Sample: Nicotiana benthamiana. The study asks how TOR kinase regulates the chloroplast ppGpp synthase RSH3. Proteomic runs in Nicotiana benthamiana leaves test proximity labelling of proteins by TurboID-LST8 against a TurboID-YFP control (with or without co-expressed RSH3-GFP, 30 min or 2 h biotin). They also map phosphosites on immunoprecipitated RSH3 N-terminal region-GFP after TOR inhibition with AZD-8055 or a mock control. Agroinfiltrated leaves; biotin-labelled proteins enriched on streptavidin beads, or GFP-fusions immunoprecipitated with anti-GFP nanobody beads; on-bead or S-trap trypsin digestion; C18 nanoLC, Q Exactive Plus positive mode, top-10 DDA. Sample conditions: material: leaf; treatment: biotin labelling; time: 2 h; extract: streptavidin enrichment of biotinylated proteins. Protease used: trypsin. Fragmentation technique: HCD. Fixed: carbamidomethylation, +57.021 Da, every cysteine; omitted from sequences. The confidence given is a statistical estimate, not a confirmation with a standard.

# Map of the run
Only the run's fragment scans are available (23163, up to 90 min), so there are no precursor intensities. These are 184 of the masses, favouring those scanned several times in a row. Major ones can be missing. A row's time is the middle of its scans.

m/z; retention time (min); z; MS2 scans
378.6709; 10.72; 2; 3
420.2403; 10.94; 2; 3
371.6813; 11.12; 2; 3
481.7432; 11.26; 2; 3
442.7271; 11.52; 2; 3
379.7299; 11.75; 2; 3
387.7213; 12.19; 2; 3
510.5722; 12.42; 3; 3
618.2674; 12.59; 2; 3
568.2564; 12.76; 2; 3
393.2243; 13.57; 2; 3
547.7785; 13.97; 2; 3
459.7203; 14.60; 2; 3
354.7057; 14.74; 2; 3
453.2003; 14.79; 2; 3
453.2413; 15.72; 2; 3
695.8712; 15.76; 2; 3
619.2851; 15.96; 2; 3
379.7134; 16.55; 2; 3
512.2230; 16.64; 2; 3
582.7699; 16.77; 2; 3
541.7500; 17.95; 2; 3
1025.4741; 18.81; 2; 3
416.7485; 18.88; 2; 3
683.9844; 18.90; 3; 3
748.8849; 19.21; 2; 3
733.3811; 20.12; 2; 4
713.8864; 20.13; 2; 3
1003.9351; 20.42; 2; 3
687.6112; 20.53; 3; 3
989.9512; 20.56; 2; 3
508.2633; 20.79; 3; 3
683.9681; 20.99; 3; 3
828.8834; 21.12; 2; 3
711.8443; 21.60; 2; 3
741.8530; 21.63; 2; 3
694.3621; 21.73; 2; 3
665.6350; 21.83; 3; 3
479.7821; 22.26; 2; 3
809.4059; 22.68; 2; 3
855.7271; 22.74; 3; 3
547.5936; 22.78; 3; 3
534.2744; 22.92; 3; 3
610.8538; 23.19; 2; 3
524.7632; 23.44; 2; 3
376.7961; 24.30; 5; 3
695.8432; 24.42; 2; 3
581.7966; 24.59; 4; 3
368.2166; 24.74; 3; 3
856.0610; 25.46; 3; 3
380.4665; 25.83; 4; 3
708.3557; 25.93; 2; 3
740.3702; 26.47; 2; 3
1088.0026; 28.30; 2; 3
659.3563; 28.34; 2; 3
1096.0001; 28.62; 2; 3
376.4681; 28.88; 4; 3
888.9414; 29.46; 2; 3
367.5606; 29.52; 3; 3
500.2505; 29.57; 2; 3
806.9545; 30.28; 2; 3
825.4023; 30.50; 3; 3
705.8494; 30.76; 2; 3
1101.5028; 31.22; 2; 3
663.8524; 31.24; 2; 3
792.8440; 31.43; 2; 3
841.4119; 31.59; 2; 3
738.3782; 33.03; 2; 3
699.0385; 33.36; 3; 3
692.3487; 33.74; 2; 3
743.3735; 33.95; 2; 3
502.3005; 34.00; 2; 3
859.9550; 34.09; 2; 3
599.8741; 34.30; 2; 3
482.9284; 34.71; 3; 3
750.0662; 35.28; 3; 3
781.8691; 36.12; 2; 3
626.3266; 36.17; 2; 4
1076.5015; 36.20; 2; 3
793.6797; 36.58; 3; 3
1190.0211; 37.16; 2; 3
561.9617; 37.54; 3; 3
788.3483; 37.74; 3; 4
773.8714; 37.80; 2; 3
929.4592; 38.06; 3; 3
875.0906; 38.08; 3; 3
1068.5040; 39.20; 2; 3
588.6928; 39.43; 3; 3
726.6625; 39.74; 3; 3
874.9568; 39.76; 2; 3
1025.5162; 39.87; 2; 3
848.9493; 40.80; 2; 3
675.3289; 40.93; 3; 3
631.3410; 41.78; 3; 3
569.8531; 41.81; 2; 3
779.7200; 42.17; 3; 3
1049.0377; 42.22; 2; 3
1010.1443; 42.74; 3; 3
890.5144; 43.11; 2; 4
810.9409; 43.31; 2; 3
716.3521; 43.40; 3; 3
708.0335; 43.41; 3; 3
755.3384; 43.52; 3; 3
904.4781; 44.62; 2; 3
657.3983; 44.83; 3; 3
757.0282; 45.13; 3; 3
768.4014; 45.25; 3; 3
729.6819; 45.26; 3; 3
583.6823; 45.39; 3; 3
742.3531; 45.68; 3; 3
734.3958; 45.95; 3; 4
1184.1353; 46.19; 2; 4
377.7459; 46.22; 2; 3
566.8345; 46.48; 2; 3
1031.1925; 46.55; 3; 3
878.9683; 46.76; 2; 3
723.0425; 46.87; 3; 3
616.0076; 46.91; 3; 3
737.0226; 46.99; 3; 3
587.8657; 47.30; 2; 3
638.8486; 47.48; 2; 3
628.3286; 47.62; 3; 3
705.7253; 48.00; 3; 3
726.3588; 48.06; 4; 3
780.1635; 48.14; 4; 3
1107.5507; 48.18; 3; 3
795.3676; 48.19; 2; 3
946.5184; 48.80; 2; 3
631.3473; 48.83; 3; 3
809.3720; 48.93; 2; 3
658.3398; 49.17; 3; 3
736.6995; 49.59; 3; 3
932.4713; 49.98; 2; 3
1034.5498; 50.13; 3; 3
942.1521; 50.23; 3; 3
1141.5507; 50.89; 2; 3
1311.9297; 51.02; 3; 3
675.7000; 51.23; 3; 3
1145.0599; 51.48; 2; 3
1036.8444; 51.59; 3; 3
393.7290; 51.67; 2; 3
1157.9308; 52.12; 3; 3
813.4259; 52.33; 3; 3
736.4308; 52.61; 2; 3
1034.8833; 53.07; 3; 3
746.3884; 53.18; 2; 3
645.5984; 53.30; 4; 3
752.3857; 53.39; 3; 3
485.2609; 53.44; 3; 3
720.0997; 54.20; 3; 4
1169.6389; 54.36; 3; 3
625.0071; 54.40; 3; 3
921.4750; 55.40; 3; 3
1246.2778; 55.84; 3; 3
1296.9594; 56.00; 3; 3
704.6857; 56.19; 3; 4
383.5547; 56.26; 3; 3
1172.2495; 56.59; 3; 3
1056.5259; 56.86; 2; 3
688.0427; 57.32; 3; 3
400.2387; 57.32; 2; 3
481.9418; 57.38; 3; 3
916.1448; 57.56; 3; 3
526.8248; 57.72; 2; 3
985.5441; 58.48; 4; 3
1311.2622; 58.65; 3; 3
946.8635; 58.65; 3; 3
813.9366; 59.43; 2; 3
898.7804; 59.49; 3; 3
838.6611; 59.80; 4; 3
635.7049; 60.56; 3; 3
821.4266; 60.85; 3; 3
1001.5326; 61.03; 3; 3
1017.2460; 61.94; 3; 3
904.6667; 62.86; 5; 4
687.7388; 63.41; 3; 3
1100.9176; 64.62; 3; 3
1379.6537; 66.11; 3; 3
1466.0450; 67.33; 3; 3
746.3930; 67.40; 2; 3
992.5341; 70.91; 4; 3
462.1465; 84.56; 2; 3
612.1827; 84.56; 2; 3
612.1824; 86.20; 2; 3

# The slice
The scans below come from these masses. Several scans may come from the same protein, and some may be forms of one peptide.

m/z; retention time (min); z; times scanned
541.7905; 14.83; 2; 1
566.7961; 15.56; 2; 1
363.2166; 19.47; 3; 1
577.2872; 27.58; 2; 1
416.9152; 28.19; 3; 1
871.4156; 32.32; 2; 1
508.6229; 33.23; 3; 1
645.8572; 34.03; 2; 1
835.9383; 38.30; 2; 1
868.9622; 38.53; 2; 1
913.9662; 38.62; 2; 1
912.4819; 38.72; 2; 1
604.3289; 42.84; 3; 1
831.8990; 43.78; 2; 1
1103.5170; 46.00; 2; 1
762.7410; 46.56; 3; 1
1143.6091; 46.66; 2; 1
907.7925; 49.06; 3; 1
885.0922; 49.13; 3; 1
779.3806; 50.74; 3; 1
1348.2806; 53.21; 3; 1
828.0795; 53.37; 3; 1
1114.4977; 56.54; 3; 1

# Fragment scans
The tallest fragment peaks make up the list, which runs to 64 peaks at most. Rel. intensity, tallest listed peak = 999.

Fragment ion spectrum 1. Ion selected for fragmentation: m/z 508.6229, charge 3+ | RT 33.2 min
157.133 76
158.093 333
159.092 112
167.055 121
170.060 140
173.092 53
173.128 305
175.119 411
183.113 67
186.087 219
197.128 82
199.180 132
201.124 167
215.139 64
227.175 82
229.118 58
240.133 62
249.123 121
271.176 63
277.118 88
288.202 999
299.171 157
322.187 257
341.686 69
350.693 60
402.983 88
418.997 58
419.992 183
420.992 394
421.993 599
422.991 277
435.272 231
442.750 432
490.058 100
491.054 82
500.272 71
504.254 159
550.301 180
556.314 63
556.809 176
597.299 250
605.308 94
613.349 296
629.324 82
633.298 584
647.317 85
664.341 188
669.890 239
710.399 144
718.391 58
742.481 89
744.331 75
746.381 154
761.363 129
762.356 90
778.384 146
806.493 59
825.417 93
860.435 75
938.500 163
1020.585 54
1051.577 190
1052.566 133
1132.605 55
Interpretation: NALLIDVRPEDLR (0.99)
Peak annotations: 158.093 -> a2 | 175.119 -> y1 | 186.087 -> b2 | 271.176 -> a3 | 288.202 -> y2 | 299.171 -> b3 | 442.750 -> y7^2+ | 556.809 -> y9^2+ | 613.349 -> y10^2+ | 629.324 -> y5 | 669.890 -> y11^2+

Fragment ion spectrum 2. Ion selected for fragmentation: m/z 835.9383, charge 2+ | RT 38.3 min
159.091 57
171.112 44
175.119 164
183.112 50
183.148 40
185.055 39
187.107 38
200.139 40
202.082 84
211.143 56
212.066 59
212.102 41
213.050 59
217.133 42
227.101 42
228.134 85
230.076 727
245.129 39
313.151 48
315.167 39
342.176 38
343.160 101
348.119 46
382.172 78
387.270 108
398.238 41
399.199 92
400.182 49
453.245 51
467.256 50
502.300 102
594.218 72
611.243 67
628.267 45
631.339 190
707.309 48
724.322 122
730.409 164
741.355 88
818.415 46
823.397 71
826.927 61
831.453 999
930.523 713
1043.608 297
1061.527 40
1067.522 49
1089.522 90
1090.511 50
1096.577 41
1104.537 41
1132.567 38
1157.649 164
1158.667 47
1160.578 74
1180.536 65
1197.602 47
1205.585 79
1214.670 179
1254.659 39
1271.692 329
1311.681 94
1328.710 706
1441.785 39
Interpretation: DNLGGGNLVTVEDIVR (0.99)
Peak annotations: 171.112 -> internal LG | 175.119 -> y1 | 200.139 -> internal NL-28 | 202.082 -> a2 | 212.066 -> b2-18 | 213.050 -> b2-17 | 228.134 -> internal NL | 230.076 -> b2 | 315.167 -> a3 | 342.176 -> internal NLGG | 343.160 -> b3 | 382.172 -> b4-18 | 387.270 -> y3 | 400.182 -> b4 | 502.300 -> y4 | 611.243 -> b7-17 | 628.267 -> b7 | 631.339 -> y5 | 724.322 -> b8-17 | 730.409 -> y6 | 741.355 -> b8 | 823.397 -> b9-17 | 826.927 -> p-18^2+ | 831.453 -> y7 | 930.523 -> y8 | 1043.608 -> y9 | 1157.649 -> y10 | 1214.670 -> y11 | 1254.659 -> y12-17 | 1271.692 -> y12 | 1311.681 -> y13-17 | 1328.710 -> y13 | 1441.785 -> y14

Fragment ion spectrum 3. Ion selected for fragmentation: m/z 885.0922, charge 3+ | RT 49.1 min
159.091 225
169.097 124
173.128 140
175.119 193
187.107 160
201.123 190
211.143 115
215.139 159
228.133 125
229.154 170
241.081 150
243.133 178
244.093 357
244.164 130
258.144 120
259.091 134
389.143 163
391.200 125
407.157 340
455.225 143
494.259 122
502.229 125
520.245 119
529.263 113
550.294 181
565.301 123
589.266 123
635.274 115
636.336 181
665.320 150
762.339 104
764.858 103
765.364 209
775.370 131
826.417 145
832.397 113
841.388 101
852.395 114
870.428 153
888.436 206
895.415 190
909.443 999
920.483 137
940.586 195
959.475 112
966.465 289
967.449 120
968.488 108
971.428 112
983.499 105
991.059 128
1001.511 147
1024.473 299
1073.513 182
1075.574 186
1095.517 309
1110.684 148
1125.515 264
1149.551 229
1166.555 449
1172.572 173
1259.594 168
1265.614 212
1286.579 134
Interpretation: ENYISPALLEEEVAADPFDQFQK (0.99)
Peak annotations: 169.097 -> internal PA | 173.128 -> internal IS-28 | 201.123 -> internal IS | 215.139 -> internal LE-28 | 241.081 -> internal EE-18 | 243.133 -> internal LE | 244.093 -> b2 | 258.144 -> y2-17 | 259.091 -> internal EE | 389.143 -> b3-18 | 391.200 -> internal NYI | 407.157 -> b3 | 455.225 -> y7^2+ | 502.229 -> b4-18 | 520.245 -> b4 | 550.294 -> y4 | 589.266 -> b5-18 | 665.320 -> y5 | 775.370 -> b7 | 870.428 -> b8-18 | 888.436 -> b8 | 909.443 -> y7 | 966.465 -> y17-18^2+ | 1001.511 -> b9 | 1024.473 -> y8 | 1095.517 -> y9 | 1166.555 -> y10 | 1259.594 -> b11 | 1265.614 -> y11

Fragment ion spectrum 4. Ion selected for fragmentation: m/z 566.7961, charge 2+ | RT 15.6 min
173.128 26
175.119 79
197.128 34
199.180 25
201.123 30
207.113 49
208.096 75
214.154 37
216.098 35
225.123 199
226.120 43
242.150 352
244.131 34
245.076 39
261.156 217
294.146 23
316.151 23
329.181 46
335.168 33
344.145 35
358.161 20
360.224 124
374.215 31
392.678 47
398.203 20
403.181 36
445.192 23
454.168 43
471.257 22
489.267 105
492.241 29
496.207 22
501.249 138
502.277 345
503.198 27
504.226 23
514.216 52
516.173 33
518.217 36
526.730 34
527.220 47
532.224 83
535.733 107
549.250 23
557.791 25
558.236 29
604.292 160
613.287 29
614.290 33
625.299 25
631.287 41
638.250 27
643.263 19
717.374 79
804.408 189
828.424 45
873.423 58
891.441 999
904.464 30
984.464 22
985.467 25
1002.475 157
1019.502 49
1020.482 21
Interpretation: LQSSLDEVNK (0.99)
Peak annotations: 173.128 -> internal SL-28 | 201.123 -> internal SL | 214.154 -> a2 | 216.098 -> internal QS | 225.123 -> b2-17 | 242.150 -> b2 | 244.131 -> y2-17 | 245.076 -> internal DE | 261.156 -> y2 | 316.151 -> internal SLD | 329.181 -> b3 | 344.145 -> internal DEV | 358.161 -> internal LDE | 360.224 -> y3 | 398.203 -> b4-18 | 403.181 -> internal SSLD | 445.192 -> internal SLDE | 471.257 -> y4-18 | 489.267 -> y4 | 501.249 -> y9-18^2+ | 557.791 -> p-18^2+ | 604.292 -> y5 | 717.374 -> y6 | 804.408 -> y7 | 873.423 -> y8-18 | 891.441 -> y8 | 1002.475 -> y9-17 | 1019.502 -> y9

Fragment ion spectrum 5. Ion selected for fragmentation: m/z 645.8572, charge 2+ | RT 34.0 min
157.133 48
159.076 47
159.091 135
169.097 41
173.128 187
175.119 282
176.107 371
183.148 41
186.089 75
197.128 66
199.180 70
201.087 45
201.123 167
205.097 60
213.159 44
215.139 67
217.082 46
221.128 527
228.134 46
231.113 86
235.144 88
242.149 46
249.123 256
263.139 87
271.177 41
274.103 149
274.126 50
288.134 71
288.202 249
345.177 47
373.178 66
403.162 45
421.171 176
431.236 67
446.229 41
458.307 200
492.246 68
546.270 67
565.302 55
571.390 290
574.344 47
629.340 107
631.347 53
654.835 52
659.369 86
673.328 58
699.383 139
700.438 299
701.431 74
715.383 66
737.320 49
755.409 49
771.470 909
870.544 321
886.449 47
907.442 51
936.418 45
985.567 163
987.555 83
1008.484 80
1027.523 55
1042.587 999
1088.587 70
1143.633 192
Interpretation: FTGDVAELGIIR (0.99)
Peak annotations: 159.076 -> internal TG | 175.119 -> y1 | 201.087 -> internal AE | 221.128 -> a2 | 231.113 -> b2-18 | 249.123 -> b2 | 271.177 -> y2-17 | 274.103 -> internal TGD | 288.134 -> b3-18 | 288.202 -> y2 | 403.162 -> b4-18 | 421.171 -> b4 | 458.307 -> y4 | 571.390 -> y5 | 700.438 -> y6 | 771.470 -> y7 | 870.544 -> y8 | 985.567 -> y9 | 1042.587 -> y10 | 1143.633 -> y11

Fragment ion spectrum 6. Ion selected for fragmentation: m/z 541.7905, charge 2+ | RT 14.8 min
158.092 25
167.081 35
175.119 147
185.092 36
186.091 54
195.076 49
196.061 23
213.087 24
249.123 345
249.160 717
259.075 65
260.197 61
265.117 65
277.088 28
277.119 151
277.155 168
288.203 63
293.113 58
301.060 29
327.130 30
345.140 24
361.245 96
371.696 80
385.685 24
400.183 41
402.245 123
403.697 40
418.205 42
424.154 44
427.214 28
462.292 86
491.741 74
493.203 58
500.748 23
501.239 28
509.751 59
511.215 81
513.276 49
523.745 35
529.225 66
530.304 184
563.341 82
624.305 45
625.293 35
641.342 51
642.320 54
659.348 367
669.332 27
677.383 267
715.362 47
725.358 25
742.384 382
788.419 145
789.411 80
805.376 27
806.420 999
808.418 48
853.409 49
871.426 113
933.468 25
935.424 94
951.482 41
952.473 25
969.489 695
Interpretation: IYENTTTIK (0.50); else IYENTTTLK (0.50)
Leucine and isoleucine cannot be told apart here.
Peak annotations for the leading candidate: 249.160 -> a2 | 260.197 -> y2 | 265.117 -> internal YE-28 | 277.155 -> b2 | 293.113 -> internal YE | 327.130 -> internal ENT-18 | 345.140 -> internal ENT | 361.245 -> y3 | 462.292 -> y4 | 563.341 -> y5 | 677.383 -> y6 | 788.419 -> y7-18 | 805.376 -> b7-18 | 806.420 -> y7 | 951.482 -> y8-18 | 969.489 -> y8
Apparently also in the isolation window: FEM[+15.9949]EQNLR/2 at m/z 541.75, with 175.119 -> y1 | 277.119 -> b2 | 288.203 -> y2 | 402.245 -> y3 | 424.154 -> b3 | 530.304 -> y4 | 659.348 -> y5 | 935.424 -> y7

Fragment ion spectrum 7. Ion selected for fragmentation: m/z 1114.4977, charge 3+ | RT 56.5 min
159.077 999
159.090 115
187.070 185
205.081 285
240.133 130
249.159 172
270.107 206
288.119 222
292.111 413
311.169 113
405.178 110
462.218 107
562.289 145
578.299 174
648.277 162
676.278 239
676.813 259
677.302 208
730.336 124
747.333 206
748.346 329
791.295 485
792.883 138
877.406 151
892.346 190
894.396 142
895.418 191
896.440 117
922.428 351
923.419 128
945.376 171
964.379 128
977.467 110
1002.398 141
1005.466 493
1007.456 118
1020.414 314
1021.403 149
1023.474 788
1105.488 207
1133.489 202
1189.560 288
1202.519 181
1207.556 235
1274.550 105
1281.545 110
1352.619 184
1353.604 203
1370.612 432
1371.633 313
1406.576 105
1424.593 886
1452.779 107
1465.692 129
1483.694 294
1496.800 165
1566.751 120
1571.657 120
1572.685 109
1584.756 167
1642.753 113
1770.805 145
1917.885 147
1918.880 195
Interpretation: YLGPFSEQTPSYLTGEFPGDYGWDTAGLSAD (0.90)
Peak annotations: 159.077 -> internal TG | 159.090 -> immonium W | 187.070 -> y2-18 | 205.081 -> y2 | 249.159 -> a2 | 270.107 -> internal PGD | 288.119 -> internal TGE | 292.111 -> y3 | 462.218 -> y5 | 562.289 -> internal PSYLT | 578.299 -> b5 | 922.428 -> b8 | 1005.466 -> b9-18 | 1023.474 -> b9 | 1189.560 -> b11-18 | 1207.556 -> b11 | 1352.619 -> b12-18 | 1353.604 -> b12-17 | 1370.612 -> b12 | 1406.576 -> y14-18 | 1424.593 -> y14 | 1465.692 -> b13-18 | 1483.694 -> b13 | 1566.751 -> b14-18 | 1571.657 -> y15 | 1584.756 -> b14 | 1770.805 -> b16 | 1917.885 -> b17 | 1918.880 -> b17 iso1

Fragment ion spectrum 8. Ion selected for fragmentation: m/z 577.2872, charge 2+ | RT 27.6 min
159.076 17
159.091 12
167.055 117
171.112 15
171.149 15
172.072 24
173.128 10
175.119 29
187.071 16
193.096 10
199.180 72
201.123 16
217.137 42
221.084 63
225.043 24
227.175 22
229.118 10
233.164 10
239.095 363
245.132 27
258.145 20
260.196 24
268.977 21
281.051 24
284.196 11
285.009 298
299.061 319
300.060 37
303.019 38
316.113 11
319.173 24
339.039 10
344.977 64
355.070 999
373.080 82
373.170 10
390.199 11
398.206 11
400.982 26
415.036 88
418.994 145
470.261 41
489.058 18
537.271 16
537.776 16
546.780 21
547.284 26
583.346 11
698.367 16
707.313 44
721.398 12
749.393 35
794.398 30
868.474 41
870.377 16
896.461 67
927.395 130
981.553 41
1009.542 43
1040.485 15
Interpretation: LLGYCLDGSR (0.90)
Peak annotations: 175.119 -> y1 | 199.180 -> a2 | 227.175 -> b2 | 284.196 -> b3 | 319.173 -> y3 | 547.284 -> y5 | 707.313 -> y6 | 870.377 -> y7 | 927.395 -> y8 | 1040.485 -> y9

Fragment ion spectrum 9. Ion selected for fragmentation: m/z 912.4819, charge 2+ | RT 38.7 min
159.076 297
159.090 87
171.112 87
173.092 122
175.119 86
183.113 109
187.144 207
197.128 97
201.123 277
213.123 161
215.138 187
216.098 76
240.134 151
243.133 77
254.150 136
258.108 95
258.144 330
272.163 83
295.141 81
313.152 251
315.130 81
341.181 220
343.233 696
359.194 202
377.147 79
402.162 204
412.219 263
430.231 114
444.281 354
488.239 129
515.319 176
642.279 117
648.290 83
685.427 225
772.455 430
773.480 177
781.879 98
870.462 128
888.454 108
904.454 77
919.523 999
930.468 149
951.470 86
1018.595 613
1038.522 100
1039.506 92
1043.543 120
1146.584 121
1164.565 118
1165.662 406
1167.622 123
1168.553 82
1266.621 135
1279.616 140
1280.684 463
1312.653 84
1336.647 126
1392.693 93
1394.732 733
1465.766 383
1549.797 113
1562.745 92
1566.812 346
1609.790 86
Interpretation: SAVTANDFVFSGLATPVK (0.99)
Peak annotations: 159.076 -> b2 | 171.112 -> internal AV | 173.092 -> internal TA | 183.113 -> internal VT-18 | 197.128 -> internal PV | 201.123 -> internal VT | 240.134 -> b3-18 | 258.144 -> b3 | 341.181 -> b4-18 | 343.233 -> y3 | 359.194 -> b4 | 377.147 -> internal NDF | 402.162 -> internal TAND | 412.219 -> b5-18 | 430.231 -> b5 | 444.281 -> y4 | 515.319 -> y5 | 642.279 -> b7-17 | 685.427 -> y7 | 772.455 -> y8 | 919.523 -> y9 | 1018.595 -> y10 | 1165.662 -> y11 | 1280.684 -> y12 | 1394.732 -> y13 | 1465.766 -> y14 | 1549.797 -> y15-17 | 1566.812 -> y15

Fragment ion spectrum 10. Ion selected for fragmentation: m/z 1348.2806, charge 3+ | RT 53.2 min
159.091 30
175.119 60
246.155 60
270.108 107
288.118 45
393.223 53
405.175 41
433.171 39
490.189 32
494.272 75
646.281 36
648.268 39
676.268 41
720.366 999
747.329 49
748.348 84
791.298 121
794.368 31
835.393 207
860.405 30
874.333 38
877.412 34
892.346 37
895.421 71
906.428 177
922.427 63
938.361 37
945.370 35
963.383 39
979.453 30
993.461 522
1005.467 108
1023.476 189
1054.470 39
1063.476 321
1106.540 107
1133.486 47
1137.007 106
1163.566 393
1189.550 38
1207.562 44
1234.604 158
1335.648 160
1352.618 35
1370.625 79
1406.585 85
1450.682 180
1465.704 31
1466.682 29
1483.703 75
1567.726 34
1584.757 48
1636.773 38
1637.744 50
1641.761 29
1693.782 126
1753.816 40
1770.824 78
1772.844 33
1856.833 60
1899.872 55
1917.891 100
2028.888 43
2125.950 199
Compared with scan 7, this peptide measures about 701.35 Da heavier. The peaks in common include that scan's b8, b9, b11, b12, b13, b14, b16 and b17. Shifted by that mass: scan 7's y2 to 906.428 (y8 here), y3 to 993.461 (y9 here), y5 to 1163.566 (y11 here), y14 to 2125.950 (y20 here).
Interpretation: YLGPFSEQTPSYLTGEFPGDYGWDTAGLSADPETFAR (0.99)
Peak annotations: 159.091 -> immonium W | 175.119 -> y1 | 246.155 -> y2 | 270.108 -> internal PGD | 288.118 -> internal TGE | 393.223 -> y3 | 433.171 -> internal PGDY | 490.189 -> internal PGDYG | 494.272 -> y4 | 676.268 -> internal PGDYGW | 720.366 -> y6 | 794.368 -> b7 | 835.393 -> y7 | 906.428 -> y8 | 922.427 -> b8 | 993.461 -> y9 | 1005.467 -> b9-18 | 1023.476 -> b9 | 1054.470 -> y20-18^2+ | 1063.476 -> y20^2+ | 1106.540 -> y10 | 1137.007 -> y21^2+ | 1163.566 -> y11 | 1189.550 -> b11-18 | 1207.562 -> b11 | 1234.604 -> y12 | 1335.648 -> y13 | 1352.618 -> b12-18 | 1370.625 -> b12 | 1450.682 -> y14 | 1465.704 -> b13-18 | 1466.682 -> b13-17 | 1483.703 -> b13 | 1567.726 -> b14-17 | 1584.757 -> b14 | 1636.773 -> y15 | 1641.761 -> b15 | 1693.782 -> y16 | 1770.824 -> b16 | 1856.833 -> y17 | 1899.872 -> b17-18 | 1917.891 -> b17 | 2028.888 -> y19 | 2125.950 -> y20

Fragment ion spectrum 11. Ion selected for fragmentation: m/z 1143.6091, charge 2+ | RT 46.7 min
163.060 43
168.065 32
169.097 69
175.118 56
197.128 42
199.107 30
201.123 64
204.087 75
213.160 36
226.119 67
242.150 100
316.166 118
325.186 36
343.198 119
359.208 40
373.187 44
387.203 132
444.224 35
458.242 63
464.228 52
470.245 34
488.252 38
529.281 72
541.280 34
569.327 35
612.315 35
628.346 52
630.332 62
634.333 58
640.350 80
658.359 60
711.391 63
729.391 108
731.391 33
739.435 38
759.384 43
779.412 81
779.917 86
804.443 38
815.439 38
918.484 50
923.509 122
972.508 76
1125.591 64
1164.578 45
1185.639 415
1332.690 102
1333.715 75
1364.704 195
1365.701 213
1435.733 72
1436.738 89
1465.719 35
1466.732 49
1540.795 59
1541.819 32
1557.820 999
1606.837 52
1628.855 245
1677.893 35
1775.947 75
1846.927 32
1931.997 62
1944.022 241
Interpretation: AAVTPAFAPQFPGLNGLGISMAR (0.99)
Peak annotations: 169.097 -> internal PA | 175.118 -> y1 | 199.107 -> internal TP | 201.123 -> internal VT | 226.119 -> internal PQ | 242.150 -> b3 | 316.166 -> internal PAF | 325.186 -> b4-18 | 343.198 -> b4 | 373.187 -> internal PQF | 387.203 -> internal PAFA | 444.224 -> internal FAPQ | 464.228 -> y4 | 612.315 -> internal PAFAPQ | 634.333 -> y6 | 640.350 -> b7-18 | 658.359 -> b7 | 711.391 -> b8-18 | 729.391 -> b8 | 779.412 -> y15^2+ | 779.917 -> y15^2+ iso1 | 804.443 -> y8 | 918.484 -> y9 | 972.508 -> y19^2+ | 1185.639 -> y12 | 1332.690 -> y13 | 1540.795 -> y15-17 | 1557.820 -> y15 | 1628.855 -> y16 | 1775.947 -> y17 | 1944.022 -> y19

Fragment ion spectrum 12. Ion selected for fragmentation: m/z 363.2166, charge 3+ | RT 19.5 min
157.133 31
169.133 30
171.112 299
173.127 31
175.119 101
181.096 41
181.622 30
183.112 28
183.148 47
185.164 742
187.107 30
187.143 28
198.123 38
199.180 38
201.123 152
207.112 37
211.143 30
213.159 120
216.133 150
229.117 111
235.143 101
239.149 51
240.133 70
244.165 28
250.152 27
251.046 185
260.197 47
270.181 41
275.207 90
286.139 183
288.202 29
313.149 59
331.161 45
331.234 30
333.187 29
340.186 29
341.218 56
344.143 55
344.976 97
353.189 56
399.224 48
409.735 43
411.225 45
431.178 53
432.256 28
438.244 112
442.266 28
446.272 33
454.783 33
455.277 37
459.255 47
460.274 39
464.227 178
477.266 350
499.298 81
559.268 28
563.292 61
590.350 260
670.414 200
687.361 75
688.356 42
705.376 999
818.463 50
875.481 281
Interpretation: unassigned

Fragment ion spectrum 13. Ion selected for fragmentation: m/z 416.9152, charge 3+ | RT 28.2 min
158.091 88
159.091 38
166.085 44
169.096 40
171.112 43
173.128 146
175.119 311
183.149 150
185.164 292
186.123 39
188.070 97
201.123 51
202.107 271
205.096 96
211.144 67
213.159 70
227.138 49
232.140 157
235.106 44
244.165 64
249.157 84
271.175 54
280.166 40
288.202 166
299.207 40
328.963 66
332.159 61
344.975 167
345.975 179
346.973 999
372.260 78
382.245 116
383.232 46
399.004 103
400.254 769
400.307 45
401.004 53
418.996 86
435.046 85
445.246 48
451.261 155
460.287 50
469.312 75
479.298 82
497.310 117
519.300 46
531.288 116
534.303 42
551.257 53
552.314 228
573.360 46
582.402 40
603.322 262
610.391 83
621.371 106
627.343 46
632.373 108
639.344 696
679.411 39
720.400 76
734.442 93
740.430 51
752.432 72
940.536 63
Interpretation: KGTIPLSTYLR (0.99)
Peak annotations: 158.091 -> y1-17 | 169.096 -> b2-17 | 175.119 -> y1 | 186.123 -> b2 | 249.157 -> b5^2+ | 271.175 -> y2-17 | 288.202 -> y2 | 372.260 -> a4 | 382.245 -> b4-18 | 383.232 -> b4-17 | 400.254 -> b4 | 451.261 -> y3 | 469.312 -> a5 | 479.298 -> b5-18 | 497.310 -> b5 | 534.303 -> y4-18 | 552.314 -> y4 | 610.391 -> b6 | 639.344 -> y5 | 679.411 -> b7-18 | 752.432 -> y6

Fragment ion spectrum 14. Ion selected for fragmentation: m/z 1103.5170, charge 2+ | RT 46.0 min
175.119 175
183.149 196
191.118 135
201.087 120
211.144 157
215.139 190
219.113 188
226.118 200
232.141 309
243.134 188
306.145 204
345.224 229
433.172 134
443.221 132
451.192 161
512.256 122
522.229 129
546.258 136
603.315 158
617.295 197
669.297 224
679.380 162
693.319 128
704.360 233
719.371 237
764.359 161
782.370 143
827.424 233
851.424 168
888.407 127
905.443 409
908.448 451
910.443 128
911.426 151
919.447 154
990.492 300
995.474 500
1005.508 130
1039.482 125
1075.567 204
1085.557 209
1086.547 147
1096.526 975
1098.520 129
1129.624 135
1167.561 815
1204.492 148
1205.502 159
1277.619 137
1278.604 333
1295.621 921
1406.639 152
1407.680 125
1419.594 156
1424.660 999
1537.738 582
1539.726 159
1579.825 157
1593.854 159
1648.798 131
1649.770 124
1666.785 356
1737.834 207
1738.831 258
Interpretation: AFSYAELEQATSGFTEELGR (0.99)
Peak annotations: 175.119 -> y1 | 191.118 -> a2 | 201.087 -> internal AE | 215.139 -> internal EL-28 | 219.113 -> b2 | 232.141 -> y2 | 243.134 -> internal EL | 306.145 -> b3 | 345.224 -> y3 | 451.192 -> b4-18 | 522.229 -> b5-18 | 603.315 -> y5 | 669.297 -> b6 | 704.360 -> y6 | 764.359 -> b7-18 | 782.370 -> b7 | 851.424 -> y7 | 908.448 -> y8 | 911.426 -> b8 | 995.474 -> y9 | 1039.482 -> b9 | 1096.526 -> y10 | 1167.561 -> y11 | 1277.619 -> y12-18 | 1278.604 -> y12-17 | 1295.621 -> y12 | 1406.639 -> y13-18 | 1424.660 -> y13 | 1537.738 -> y14 | 1648.798 -> y15-18 | 1649.770 -> y15-17 | 1666.785 -> y15 | 1737.834 -> y16 | 1738.831 -> y16 iso1

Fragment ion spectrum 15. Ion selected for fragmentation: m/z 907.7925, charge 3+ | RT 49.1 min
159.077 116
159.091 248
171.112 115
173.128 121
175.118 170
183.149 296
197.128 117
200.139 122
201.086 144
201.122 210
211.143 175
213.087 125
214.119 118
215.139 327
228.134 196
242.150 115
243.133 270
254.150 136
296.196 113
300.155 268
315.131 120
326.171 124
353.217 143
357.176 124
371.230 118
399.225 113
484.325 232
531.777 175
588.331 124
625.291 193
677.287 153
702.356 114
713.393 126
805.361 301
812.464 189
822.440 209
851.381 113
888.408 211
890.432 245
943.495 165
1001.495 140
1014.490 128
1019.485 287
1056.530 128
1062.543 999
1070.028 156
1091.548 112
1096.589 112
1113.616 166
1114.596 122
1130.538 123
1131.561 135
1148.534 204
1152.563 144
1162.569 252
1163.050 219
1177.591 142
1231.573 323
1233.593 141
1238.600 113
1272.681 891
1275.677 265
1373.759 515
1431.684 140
Interpretation: PGFM[+15.9949]VEGATLETVTPIPYDVVNDLK (0.65); else P[+15.9949]GFMVEGATLETVTPIPYDVVNDLK (0.25)
The site of the modification is ambiguous.
Peak annotations for the leading candidate: 357.176 -> internal VEGA | 399.225 -> internal TVTP | 531.777 -> y9^2+ | 588.331 -> y5 | 677.287 -> b6 | 805.361 -> b8 | 888.408 -> b9-18 | 1001.495 -> b10-18 | 1019.485 -> b10 | 1062.543 -> y9 | 1130.538 -> b11-18 | 1148.534 -> b11 | 1231.573 -> b12-18 | 1272.681 -> y11 | 1431.684 -> b14-18

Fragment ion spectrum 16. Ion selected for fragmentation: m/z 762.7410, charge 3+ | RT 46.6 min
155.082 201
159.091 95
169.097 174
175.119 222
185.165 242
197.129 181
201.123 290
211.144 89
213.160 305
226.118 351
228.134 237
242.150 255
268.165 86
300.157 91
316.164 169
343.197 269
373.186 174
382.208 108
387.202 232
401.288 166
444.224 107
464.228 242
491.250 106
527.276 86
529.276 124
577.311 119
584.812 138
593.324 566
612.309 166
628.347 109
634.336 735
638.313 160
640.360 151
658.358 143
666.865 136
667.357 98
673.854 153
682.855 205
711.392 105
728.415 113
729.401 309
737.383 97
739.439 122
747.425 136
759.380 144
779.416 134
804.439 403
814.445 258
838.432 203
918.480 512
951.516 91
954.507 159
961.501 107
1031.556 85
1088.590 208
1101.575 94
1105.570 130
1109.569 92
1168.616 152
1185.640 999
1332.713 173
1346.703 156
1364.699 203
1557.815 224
Same neutral mass as scan 11, in a different charge state and at about the same time. The peaks in common include scan 11's y4, y6, y8, y9, y12, y13, y15 and y15^2+.
Interpretation: AAVTPAFAPQFPGLNGLGISMAR (0.99)
Peak annotations: 155.082 -> internal PG | 169.097 -> internal PA | 175.119 -> y1 | 201.123 -> internal VT | 226.118 -> internal PQ | 228.134 -> internal LN | 242.150 -> b3 | 268.165 -> internal PGL | 316.164 -> internal PAF | 343.197 -> b4 | 373.186 -> internal PQF | 382.208 -> internal PGLN | 387.202 -> internal PAFA | 444.224 -> internal FAPQ | 464.228 -> y4 | 577.311 -> y5 | 584.812 -> y12-17^2+ | 593.324 -> y12^2+ | 634.336 -> y6 | 658.358 -> b7 | 666.865 -> y13^2+ | 711.392 -> b8-18 | 729.401 -> b8 | 747.425 -> y7 | 779.416 -> y15^2+ | 804.439 -> y8 | 918.480 -> y9 | 954.507 -> b10 | 1031.556 -> y10 | 1088.590 -> y11 | 1101.575 -> b11 | 1168.616 -> y12-17 | 1185.640 -> y12 | 1332.713 -> y13 | 1557.815 -> y15
Apparently also in the isolation window: LVIADVAGLAPGTGTLTVFTNEK/3 at m/z 763.09, with 213.160 -> b2 | 491.250 -> y4 | 638.313 -> y5 | 737.383 -> y6 | 739.439 -> b8 | 838.432 -> y7 | 951.516 -> y8 | 1364.699 -> y13

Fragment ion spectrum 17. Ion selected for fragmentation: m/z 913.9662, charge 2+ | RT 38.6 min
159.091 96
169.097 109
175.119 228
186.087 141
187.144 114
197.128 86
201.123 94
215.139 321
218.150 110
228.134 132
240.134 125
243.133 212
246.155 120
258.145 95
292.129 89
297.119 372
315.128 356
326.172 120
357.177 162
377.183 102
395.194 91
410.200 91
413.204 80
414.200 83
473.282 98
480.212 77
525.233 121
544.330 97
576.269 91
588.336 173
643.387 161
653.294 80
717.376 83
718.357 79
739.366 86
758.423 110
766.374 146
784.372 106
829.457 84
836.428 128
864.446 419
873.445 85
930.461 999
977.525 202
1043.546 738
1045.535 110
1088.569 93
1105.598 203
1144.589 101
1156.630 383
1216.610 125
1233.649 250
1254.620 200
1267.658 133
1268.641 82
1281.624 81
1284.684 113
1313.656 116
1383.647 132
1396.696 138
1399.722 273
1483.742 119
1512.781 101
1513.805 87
Interpretation: ELTSYQQIFEGAELAK (0.99)
Peak annotations: 201.123 -> y2-17 | 215.139 -> a2 | 218.150 -> y2 | 243.133 -> b2 | 326.172 -> b3-18 | 413.204 -> b4-18 | 480.212 -> internal TSYQ | 576.269 -> b5-18 | 588.336 -> y6 | 717.376 -> y7 | 864.446 -> y8 | 977.525 -> y9 | 1088.569 -> y10-17 | 1105.598 -> y10 | 1216.610 -> y11-17 | 1233.649 -> y11 | 1396.696 -> y12 | 1483.742 -> y13

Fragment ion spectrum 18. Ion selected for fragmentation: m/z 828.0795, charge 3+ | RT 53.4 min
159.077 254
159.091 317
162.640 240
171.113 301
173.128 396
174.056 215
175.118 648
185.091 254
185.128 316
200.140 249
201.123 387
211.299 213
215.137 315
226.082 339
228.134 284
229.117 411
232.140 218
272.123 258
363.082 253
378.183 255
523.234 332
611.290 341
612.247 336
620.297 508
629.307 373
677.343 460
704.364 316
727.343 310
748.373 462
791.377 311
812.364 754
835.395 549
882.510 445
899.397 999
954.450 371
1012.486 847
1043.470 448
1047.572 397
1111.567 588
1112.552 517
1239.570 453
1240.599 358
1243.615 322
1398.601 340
Interpretation: QEQAGTIDAELTIVISSISM[+15.9949]ACK via the M+1 peak (0.90)
Peak annotations: 378.183 -> y3 | 612.247 -> y5 | 748.373 -> y7-64 | 812.364 -> y7 | 835.395 -> y8-64 | 899.397 -> y8 | 1012.486 -> y9 | 1043.470 -> b10 | 1111.567 -> y10 | 1112.552 -> y21^2+ | 1239.570 -> b12-18

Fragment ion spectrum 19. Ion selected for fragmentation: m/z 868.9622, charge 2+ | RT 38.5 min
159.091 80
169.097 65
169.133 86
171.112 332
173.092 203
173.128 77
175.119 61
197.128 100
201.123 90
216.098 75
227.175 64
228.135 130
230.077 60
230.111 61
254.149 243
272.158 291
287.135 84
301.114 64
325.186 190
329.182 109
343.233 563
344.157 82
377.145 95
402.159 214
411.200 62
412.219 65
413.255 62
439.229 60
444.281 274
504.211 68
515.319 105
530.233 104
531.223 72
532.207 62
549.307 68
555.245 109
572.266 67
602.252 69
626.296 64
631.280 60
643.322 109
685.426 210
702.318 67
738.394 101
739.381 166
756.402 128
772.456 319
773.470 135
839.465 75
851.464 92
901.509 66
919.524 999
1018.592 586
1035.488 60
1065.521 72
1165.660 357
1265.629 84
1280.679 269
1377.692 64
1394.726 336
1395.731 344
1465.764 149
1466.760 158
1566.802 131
Against scan 9, the neutral mass is about 87.04 Da lighter. Recurring here: that scan's y8, y9, y10, y11, y12, y13, y14 and y15. Shifted by that mass: scan 9's b4 to 272.158 (b3 here).
Interpretation: AVTANDFVFSGLATPVK (0.99)
Peak annotations: 169.133 -> internal PV-28 | 171.112 -> b2 | 173.092 -> internal TA | 173.128 -> internal VT-28 | 197.128 -> internal PV | 201.123 -> internal VT | 230.077 -> internal ND | 254.149 -> b3-18 | 272.158 -> b3 | 287.135 -> internal TAN | 301.114 -> internal AND | 325.186 -> b4-18 | 329.182 -> internal SGLA | 343.233 -> y3 | 377.145 -> internal NDF | 402.159 -> internal TAND | 439.229 -> b5-18 | 444.281 -> y4 | 515.319 -> y5 | 555.245 -> b6-17 | 572.266 -> b6 | 685.426 -> y7 | 772.456 -> y8 | 901.509 -> y9-18 | 919.524 -> y9 | 1018.592 -> y10 | 1165.660 -> y11 | 1280.679 -> y12 | 1394.726 -> y13 | 1395.731 -> y13 iso1 | 1465.764 -> y14 | 1466.760 -> y14 iso1 | 1566.802 -> y15

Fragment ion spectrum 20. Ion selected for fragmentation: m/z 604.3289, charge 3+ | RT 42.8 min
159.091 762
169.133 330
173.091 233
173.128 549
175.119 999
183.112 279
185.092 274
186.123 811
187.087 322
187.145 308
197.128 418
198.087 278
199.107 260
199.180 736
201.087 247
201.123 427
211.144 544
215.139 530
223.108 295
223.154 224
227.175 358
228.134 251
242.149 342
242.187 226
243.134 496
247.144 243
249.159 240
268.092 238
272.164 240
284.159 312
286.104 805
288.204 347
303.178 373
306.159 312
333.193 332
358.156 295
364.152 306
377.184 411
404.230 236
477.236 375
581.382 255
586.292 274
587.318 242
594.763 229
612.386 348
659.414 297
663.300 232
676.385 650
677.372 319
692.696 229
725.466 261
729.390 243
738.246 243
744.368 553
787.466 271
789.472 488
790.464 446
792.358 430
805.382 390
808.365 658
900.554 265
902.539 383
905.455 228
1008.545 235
Interpretation: not identified

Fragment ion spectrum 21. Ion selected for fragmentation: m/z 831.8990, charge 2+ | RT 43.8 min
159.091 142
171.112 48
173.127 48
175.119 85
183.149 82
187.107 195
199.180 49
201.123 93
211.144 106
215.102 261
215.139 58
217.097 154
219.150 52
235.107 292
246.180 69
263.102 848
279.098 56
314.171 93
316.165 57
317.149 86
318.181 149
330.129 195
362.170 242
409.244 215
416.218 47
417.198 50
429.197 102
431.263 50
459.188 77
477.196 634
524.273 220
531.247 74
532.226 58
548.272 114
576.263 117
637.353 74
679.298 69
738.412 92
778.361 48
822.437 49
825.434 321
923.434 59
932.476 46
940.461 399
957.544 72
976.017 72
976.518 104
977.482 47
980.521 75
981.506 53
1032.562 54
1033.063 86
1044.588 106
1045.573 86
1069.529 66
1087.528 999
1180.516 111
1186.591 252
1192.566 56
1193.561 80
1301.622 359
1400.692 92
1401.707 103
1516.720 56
Interpretation: FDVDVFDSTIDYVK (0.99)
Peak annotations: 187.107 -> internal DV-28 | 215.102 -> internal DV | 215.139 -> internal TI | 235.107 -> a2 | 246.180 -> y2 | 263.102 -> b2 | 279.098 -> internal DY | 314.171 -> internal VDV | 330.129 -> internal DVD | 362.170 -> b3 | 409.244 -> y3 | 417.198 -> internal DSTI | 429.197 -> internal DVDV | 459.188 -> b4-18 | 477.196 -> b4 | 524.273 -> y4 | 548.272 -> a5 | 576.263 -> b5 | 637.353 -> y5 | 825.434 -> y7 | 923.434 -> y8-17 | 940.461 -> y8 | 1087.528 -> y9 | 1186.591 -> y10 | 1301.622 -> y11 | 1400.692 -> y12 | 1401.707 -> y12 iso1

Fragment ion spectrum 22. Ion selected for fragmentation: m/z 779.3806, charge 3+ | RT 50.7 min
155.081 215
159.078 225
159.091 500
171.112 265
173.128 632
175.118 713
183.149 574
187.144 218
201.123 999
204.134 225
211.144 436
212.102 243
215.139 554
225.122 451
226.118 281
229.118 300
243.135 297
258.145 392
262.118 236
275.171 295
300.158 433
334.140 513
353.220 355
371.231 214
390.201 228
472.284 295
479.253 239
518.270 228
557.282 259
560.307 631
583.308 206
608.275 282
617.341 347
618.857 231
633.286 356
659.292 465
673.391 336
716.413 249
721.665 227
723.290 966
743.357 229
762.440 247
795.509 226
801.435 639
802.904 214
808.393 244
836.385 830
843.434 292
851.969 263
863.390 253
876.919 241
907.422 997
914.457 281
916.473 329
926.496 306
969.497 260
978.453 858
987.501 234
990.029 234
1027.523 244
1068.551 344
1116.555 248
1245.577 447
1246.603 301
Interpretation: FADLIIENAEEIAALDSMDAGK (0.85); else something unlisted (0.15)
Peak annotations: 204.134 -> y2 | 258.145 -> y3-17 | 275.171 -> y3 | 334.140 -> b3 | 390.201 -> y4 | 560.307 -> b5 | 608.275 -> y6 | 673.391 -> b6 | 723.290 -> y7 | 836.385 -> y8 | 907.422 -> y9 | 916.473 -> b8 | 969.497 -> b9-18 | 978.453 -> y10 | 987.501 -> b9 | 1116.555 -> b10 | 1245.577 -> b11

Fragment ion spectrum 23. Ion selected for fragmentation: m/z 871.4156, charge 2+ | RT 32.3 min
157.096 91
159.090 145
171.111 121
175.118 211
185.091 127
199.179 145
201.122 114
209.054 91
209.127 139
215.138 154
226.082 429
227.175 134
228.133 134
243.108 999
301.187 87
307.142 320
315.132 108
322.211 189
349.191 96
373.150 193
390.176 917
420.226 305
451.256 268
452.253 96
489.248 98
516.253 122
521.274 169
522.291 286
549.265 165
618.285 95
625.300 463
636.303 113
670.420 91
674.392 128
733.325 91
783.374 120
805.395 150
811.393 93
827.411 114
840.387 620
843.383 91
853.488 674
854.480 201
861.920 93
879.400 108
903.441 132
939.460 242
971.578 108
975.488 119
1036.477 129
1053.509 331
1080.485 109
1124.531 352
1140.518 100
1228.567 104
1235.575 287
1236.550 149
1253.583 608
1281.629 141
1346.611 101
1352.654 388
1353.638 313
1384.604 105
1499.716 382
Interpretation: NQFVEANVGFDTICK (0.99)
Peak annotations: 157.096 -> internal VG | 215.138 -> internal TI | 226.082 -> b2-17 | 243.108 -> b2 | 307.142 -> y2 | 315.132 -> internal EAN | 373.150 -> b3-17 | 390.176 -> b3 | 420.226 -> y3 | 489.248 -> b4 | 521.274 -> y4 | 618.285 -> b5 | 636.303 -> y5 | 783.374 -> y6 | 805.395 -> y14-18^2+ | 840.387 -> y7 | 939.460 -> y8 | 1036.477 -> y9-17 | 1053.509 -> y9 | 1124.531 -> y10 | 1235.575 -> y11-18 | 1236.550 -> y11-17 | 1253.583 -> y11 | 1352.654 -> y12 | 1499.716 -> y13

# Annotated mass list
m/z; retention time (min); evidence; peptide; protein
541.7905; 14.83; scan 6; IYENTTTIK (I or L uncertain); Phosphoglucomutase, cytoplasmic (A0AC58TWF4)
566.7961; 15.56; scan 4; LQSSLDEVNK; Phosphoglucomutase, cytoplasmic (A0AC58TWF4)
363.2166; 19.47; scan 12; unlabelled; -
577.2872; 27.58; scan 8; LLGYCLDGSR; G-type lectin S-receptor-like serine/threonine-protein kinase LECRK3 (A0AC58SUY4)
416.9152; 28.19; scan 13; KGTIPLSTYLR; 60S ribosomal protein L21-1-like (A0A1U7XBS6)
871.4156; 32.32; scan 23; NQFVEANVGFDTICK; Pyrophosphate--fructose 6-phosphate 1-phosphotransferase subunit alpha (A0A1U7WD12)
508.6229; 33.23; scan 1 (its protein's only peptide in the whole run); NALLIDVRPEDLR; Uncharacterized protein LOC104218021 (A0A1U7VP30) (rests on one peptide)
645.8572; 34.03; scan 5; FTGDVAELGIIR; Protease Do-like 2, chloroplastic (A0A1U7W3W5)
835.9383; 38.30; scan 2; DNLGGGNLVTVEDIVR; Phosphoglucomutase, cytoplasmic (A0AC58TWF4)
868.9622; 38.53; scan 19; AVTANDFVFSGLATPVK; Germin-like protein (A0A1U7WYB1)
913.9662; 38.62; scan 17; ELTSYQQIFEGAELAK; Vacuolar protein sorting-associated protein 53 A (A0A1U7WW80)
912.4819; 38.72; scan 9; SAVTANDFVFSGLATPVK; Germin-like protein (A0A1U7WYB1)
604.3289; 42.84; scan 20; unlabelled; -
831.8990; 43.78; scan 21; FDVDVFDSTIDYVK; a variant or close relative of Phosphoglucomutase, cytoplasmic (A0AC58TWF4)
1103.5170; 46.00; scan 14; AFSYAELEQATSGFTEELGR; G-type lectin S-receptor-like serine/threonine-protein kinase LECRK3 (A0AC58SUY4)
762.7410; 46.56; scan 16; AAVTPAFAPQFPGLNGLGISMAR; Germin-like protein (A0A1U7WYB1)
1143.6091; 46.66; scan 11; AAVTPAFAPQFPGLNGLGISMAR; Germin-like protein (A0A1U7WYB1)
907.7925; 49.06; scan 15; PGFM[+15.9949]VEGATLETVTPIPYDVVNDLK (site uncertain); 60S ribosomal protein L21-1-like (A0A1U7XBS6)
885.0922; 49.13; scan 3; ENYISPALLEEEVAADPFDQFQK; NAD(P)H-hydrate epimerase (A0A1S3X065)
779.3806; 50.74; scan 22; FADLIIENAEEIAALDSMDAGK; -
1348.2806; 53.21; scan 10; YLGPFSEQTPSYLTGEFPGDYGWDTAGLSADPETFAR; CAB36
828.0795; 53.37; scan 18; QEQAGTIDAELTIVISSISM[+15.9949]ACK via the M+1 peak; fructose-bisphosphatase (A0A1U7WV18)
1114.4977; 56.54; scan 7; YLGPFSEQTPSYLTGEFPGDYGWDTAGLSAD; CAB36

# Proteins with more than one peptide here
- Scans 2, 4, 6 and 21: 4 peptides of Phosphoglucomutase, cytoplasmic (LOC107832007, A0AC58TWF4, Nicotiana tabacum) or of its close relatives.
- Scans 7 and 10: 2 peptides of Chlorophyll a-b binding protein 36, chloroplastic (CAB36, P27494, Nicotiana tabacum). These scans cover residues 57-93 of its 265 residues.
- Scans 8 and 14: 2 peptides of G-type lectin S-receptor-like serine/threonine-protein kinase LECRK3 (LOC107773857, A0AC58SUY4, Nicotiana tabacum). These scans cover residues 481-500 and 552-561 of its 777 residues.
- Scans 9, 11, 16 and 19: 3 peptides of Germin-like protein (LOC104233238, A0A1U7WYB1, Nicotiana sylvestris). These scans cover residues 43-60 and 67-89 of its 210 residues.
- Scans 13 and 15: 2 peptides of 60S ribosomal protein L21-1-like (LOC104235115, A0A1U7XBS6, Nicotiana sylvestris). These scans cover residues 22-32 and 137-161 of its 164 residues.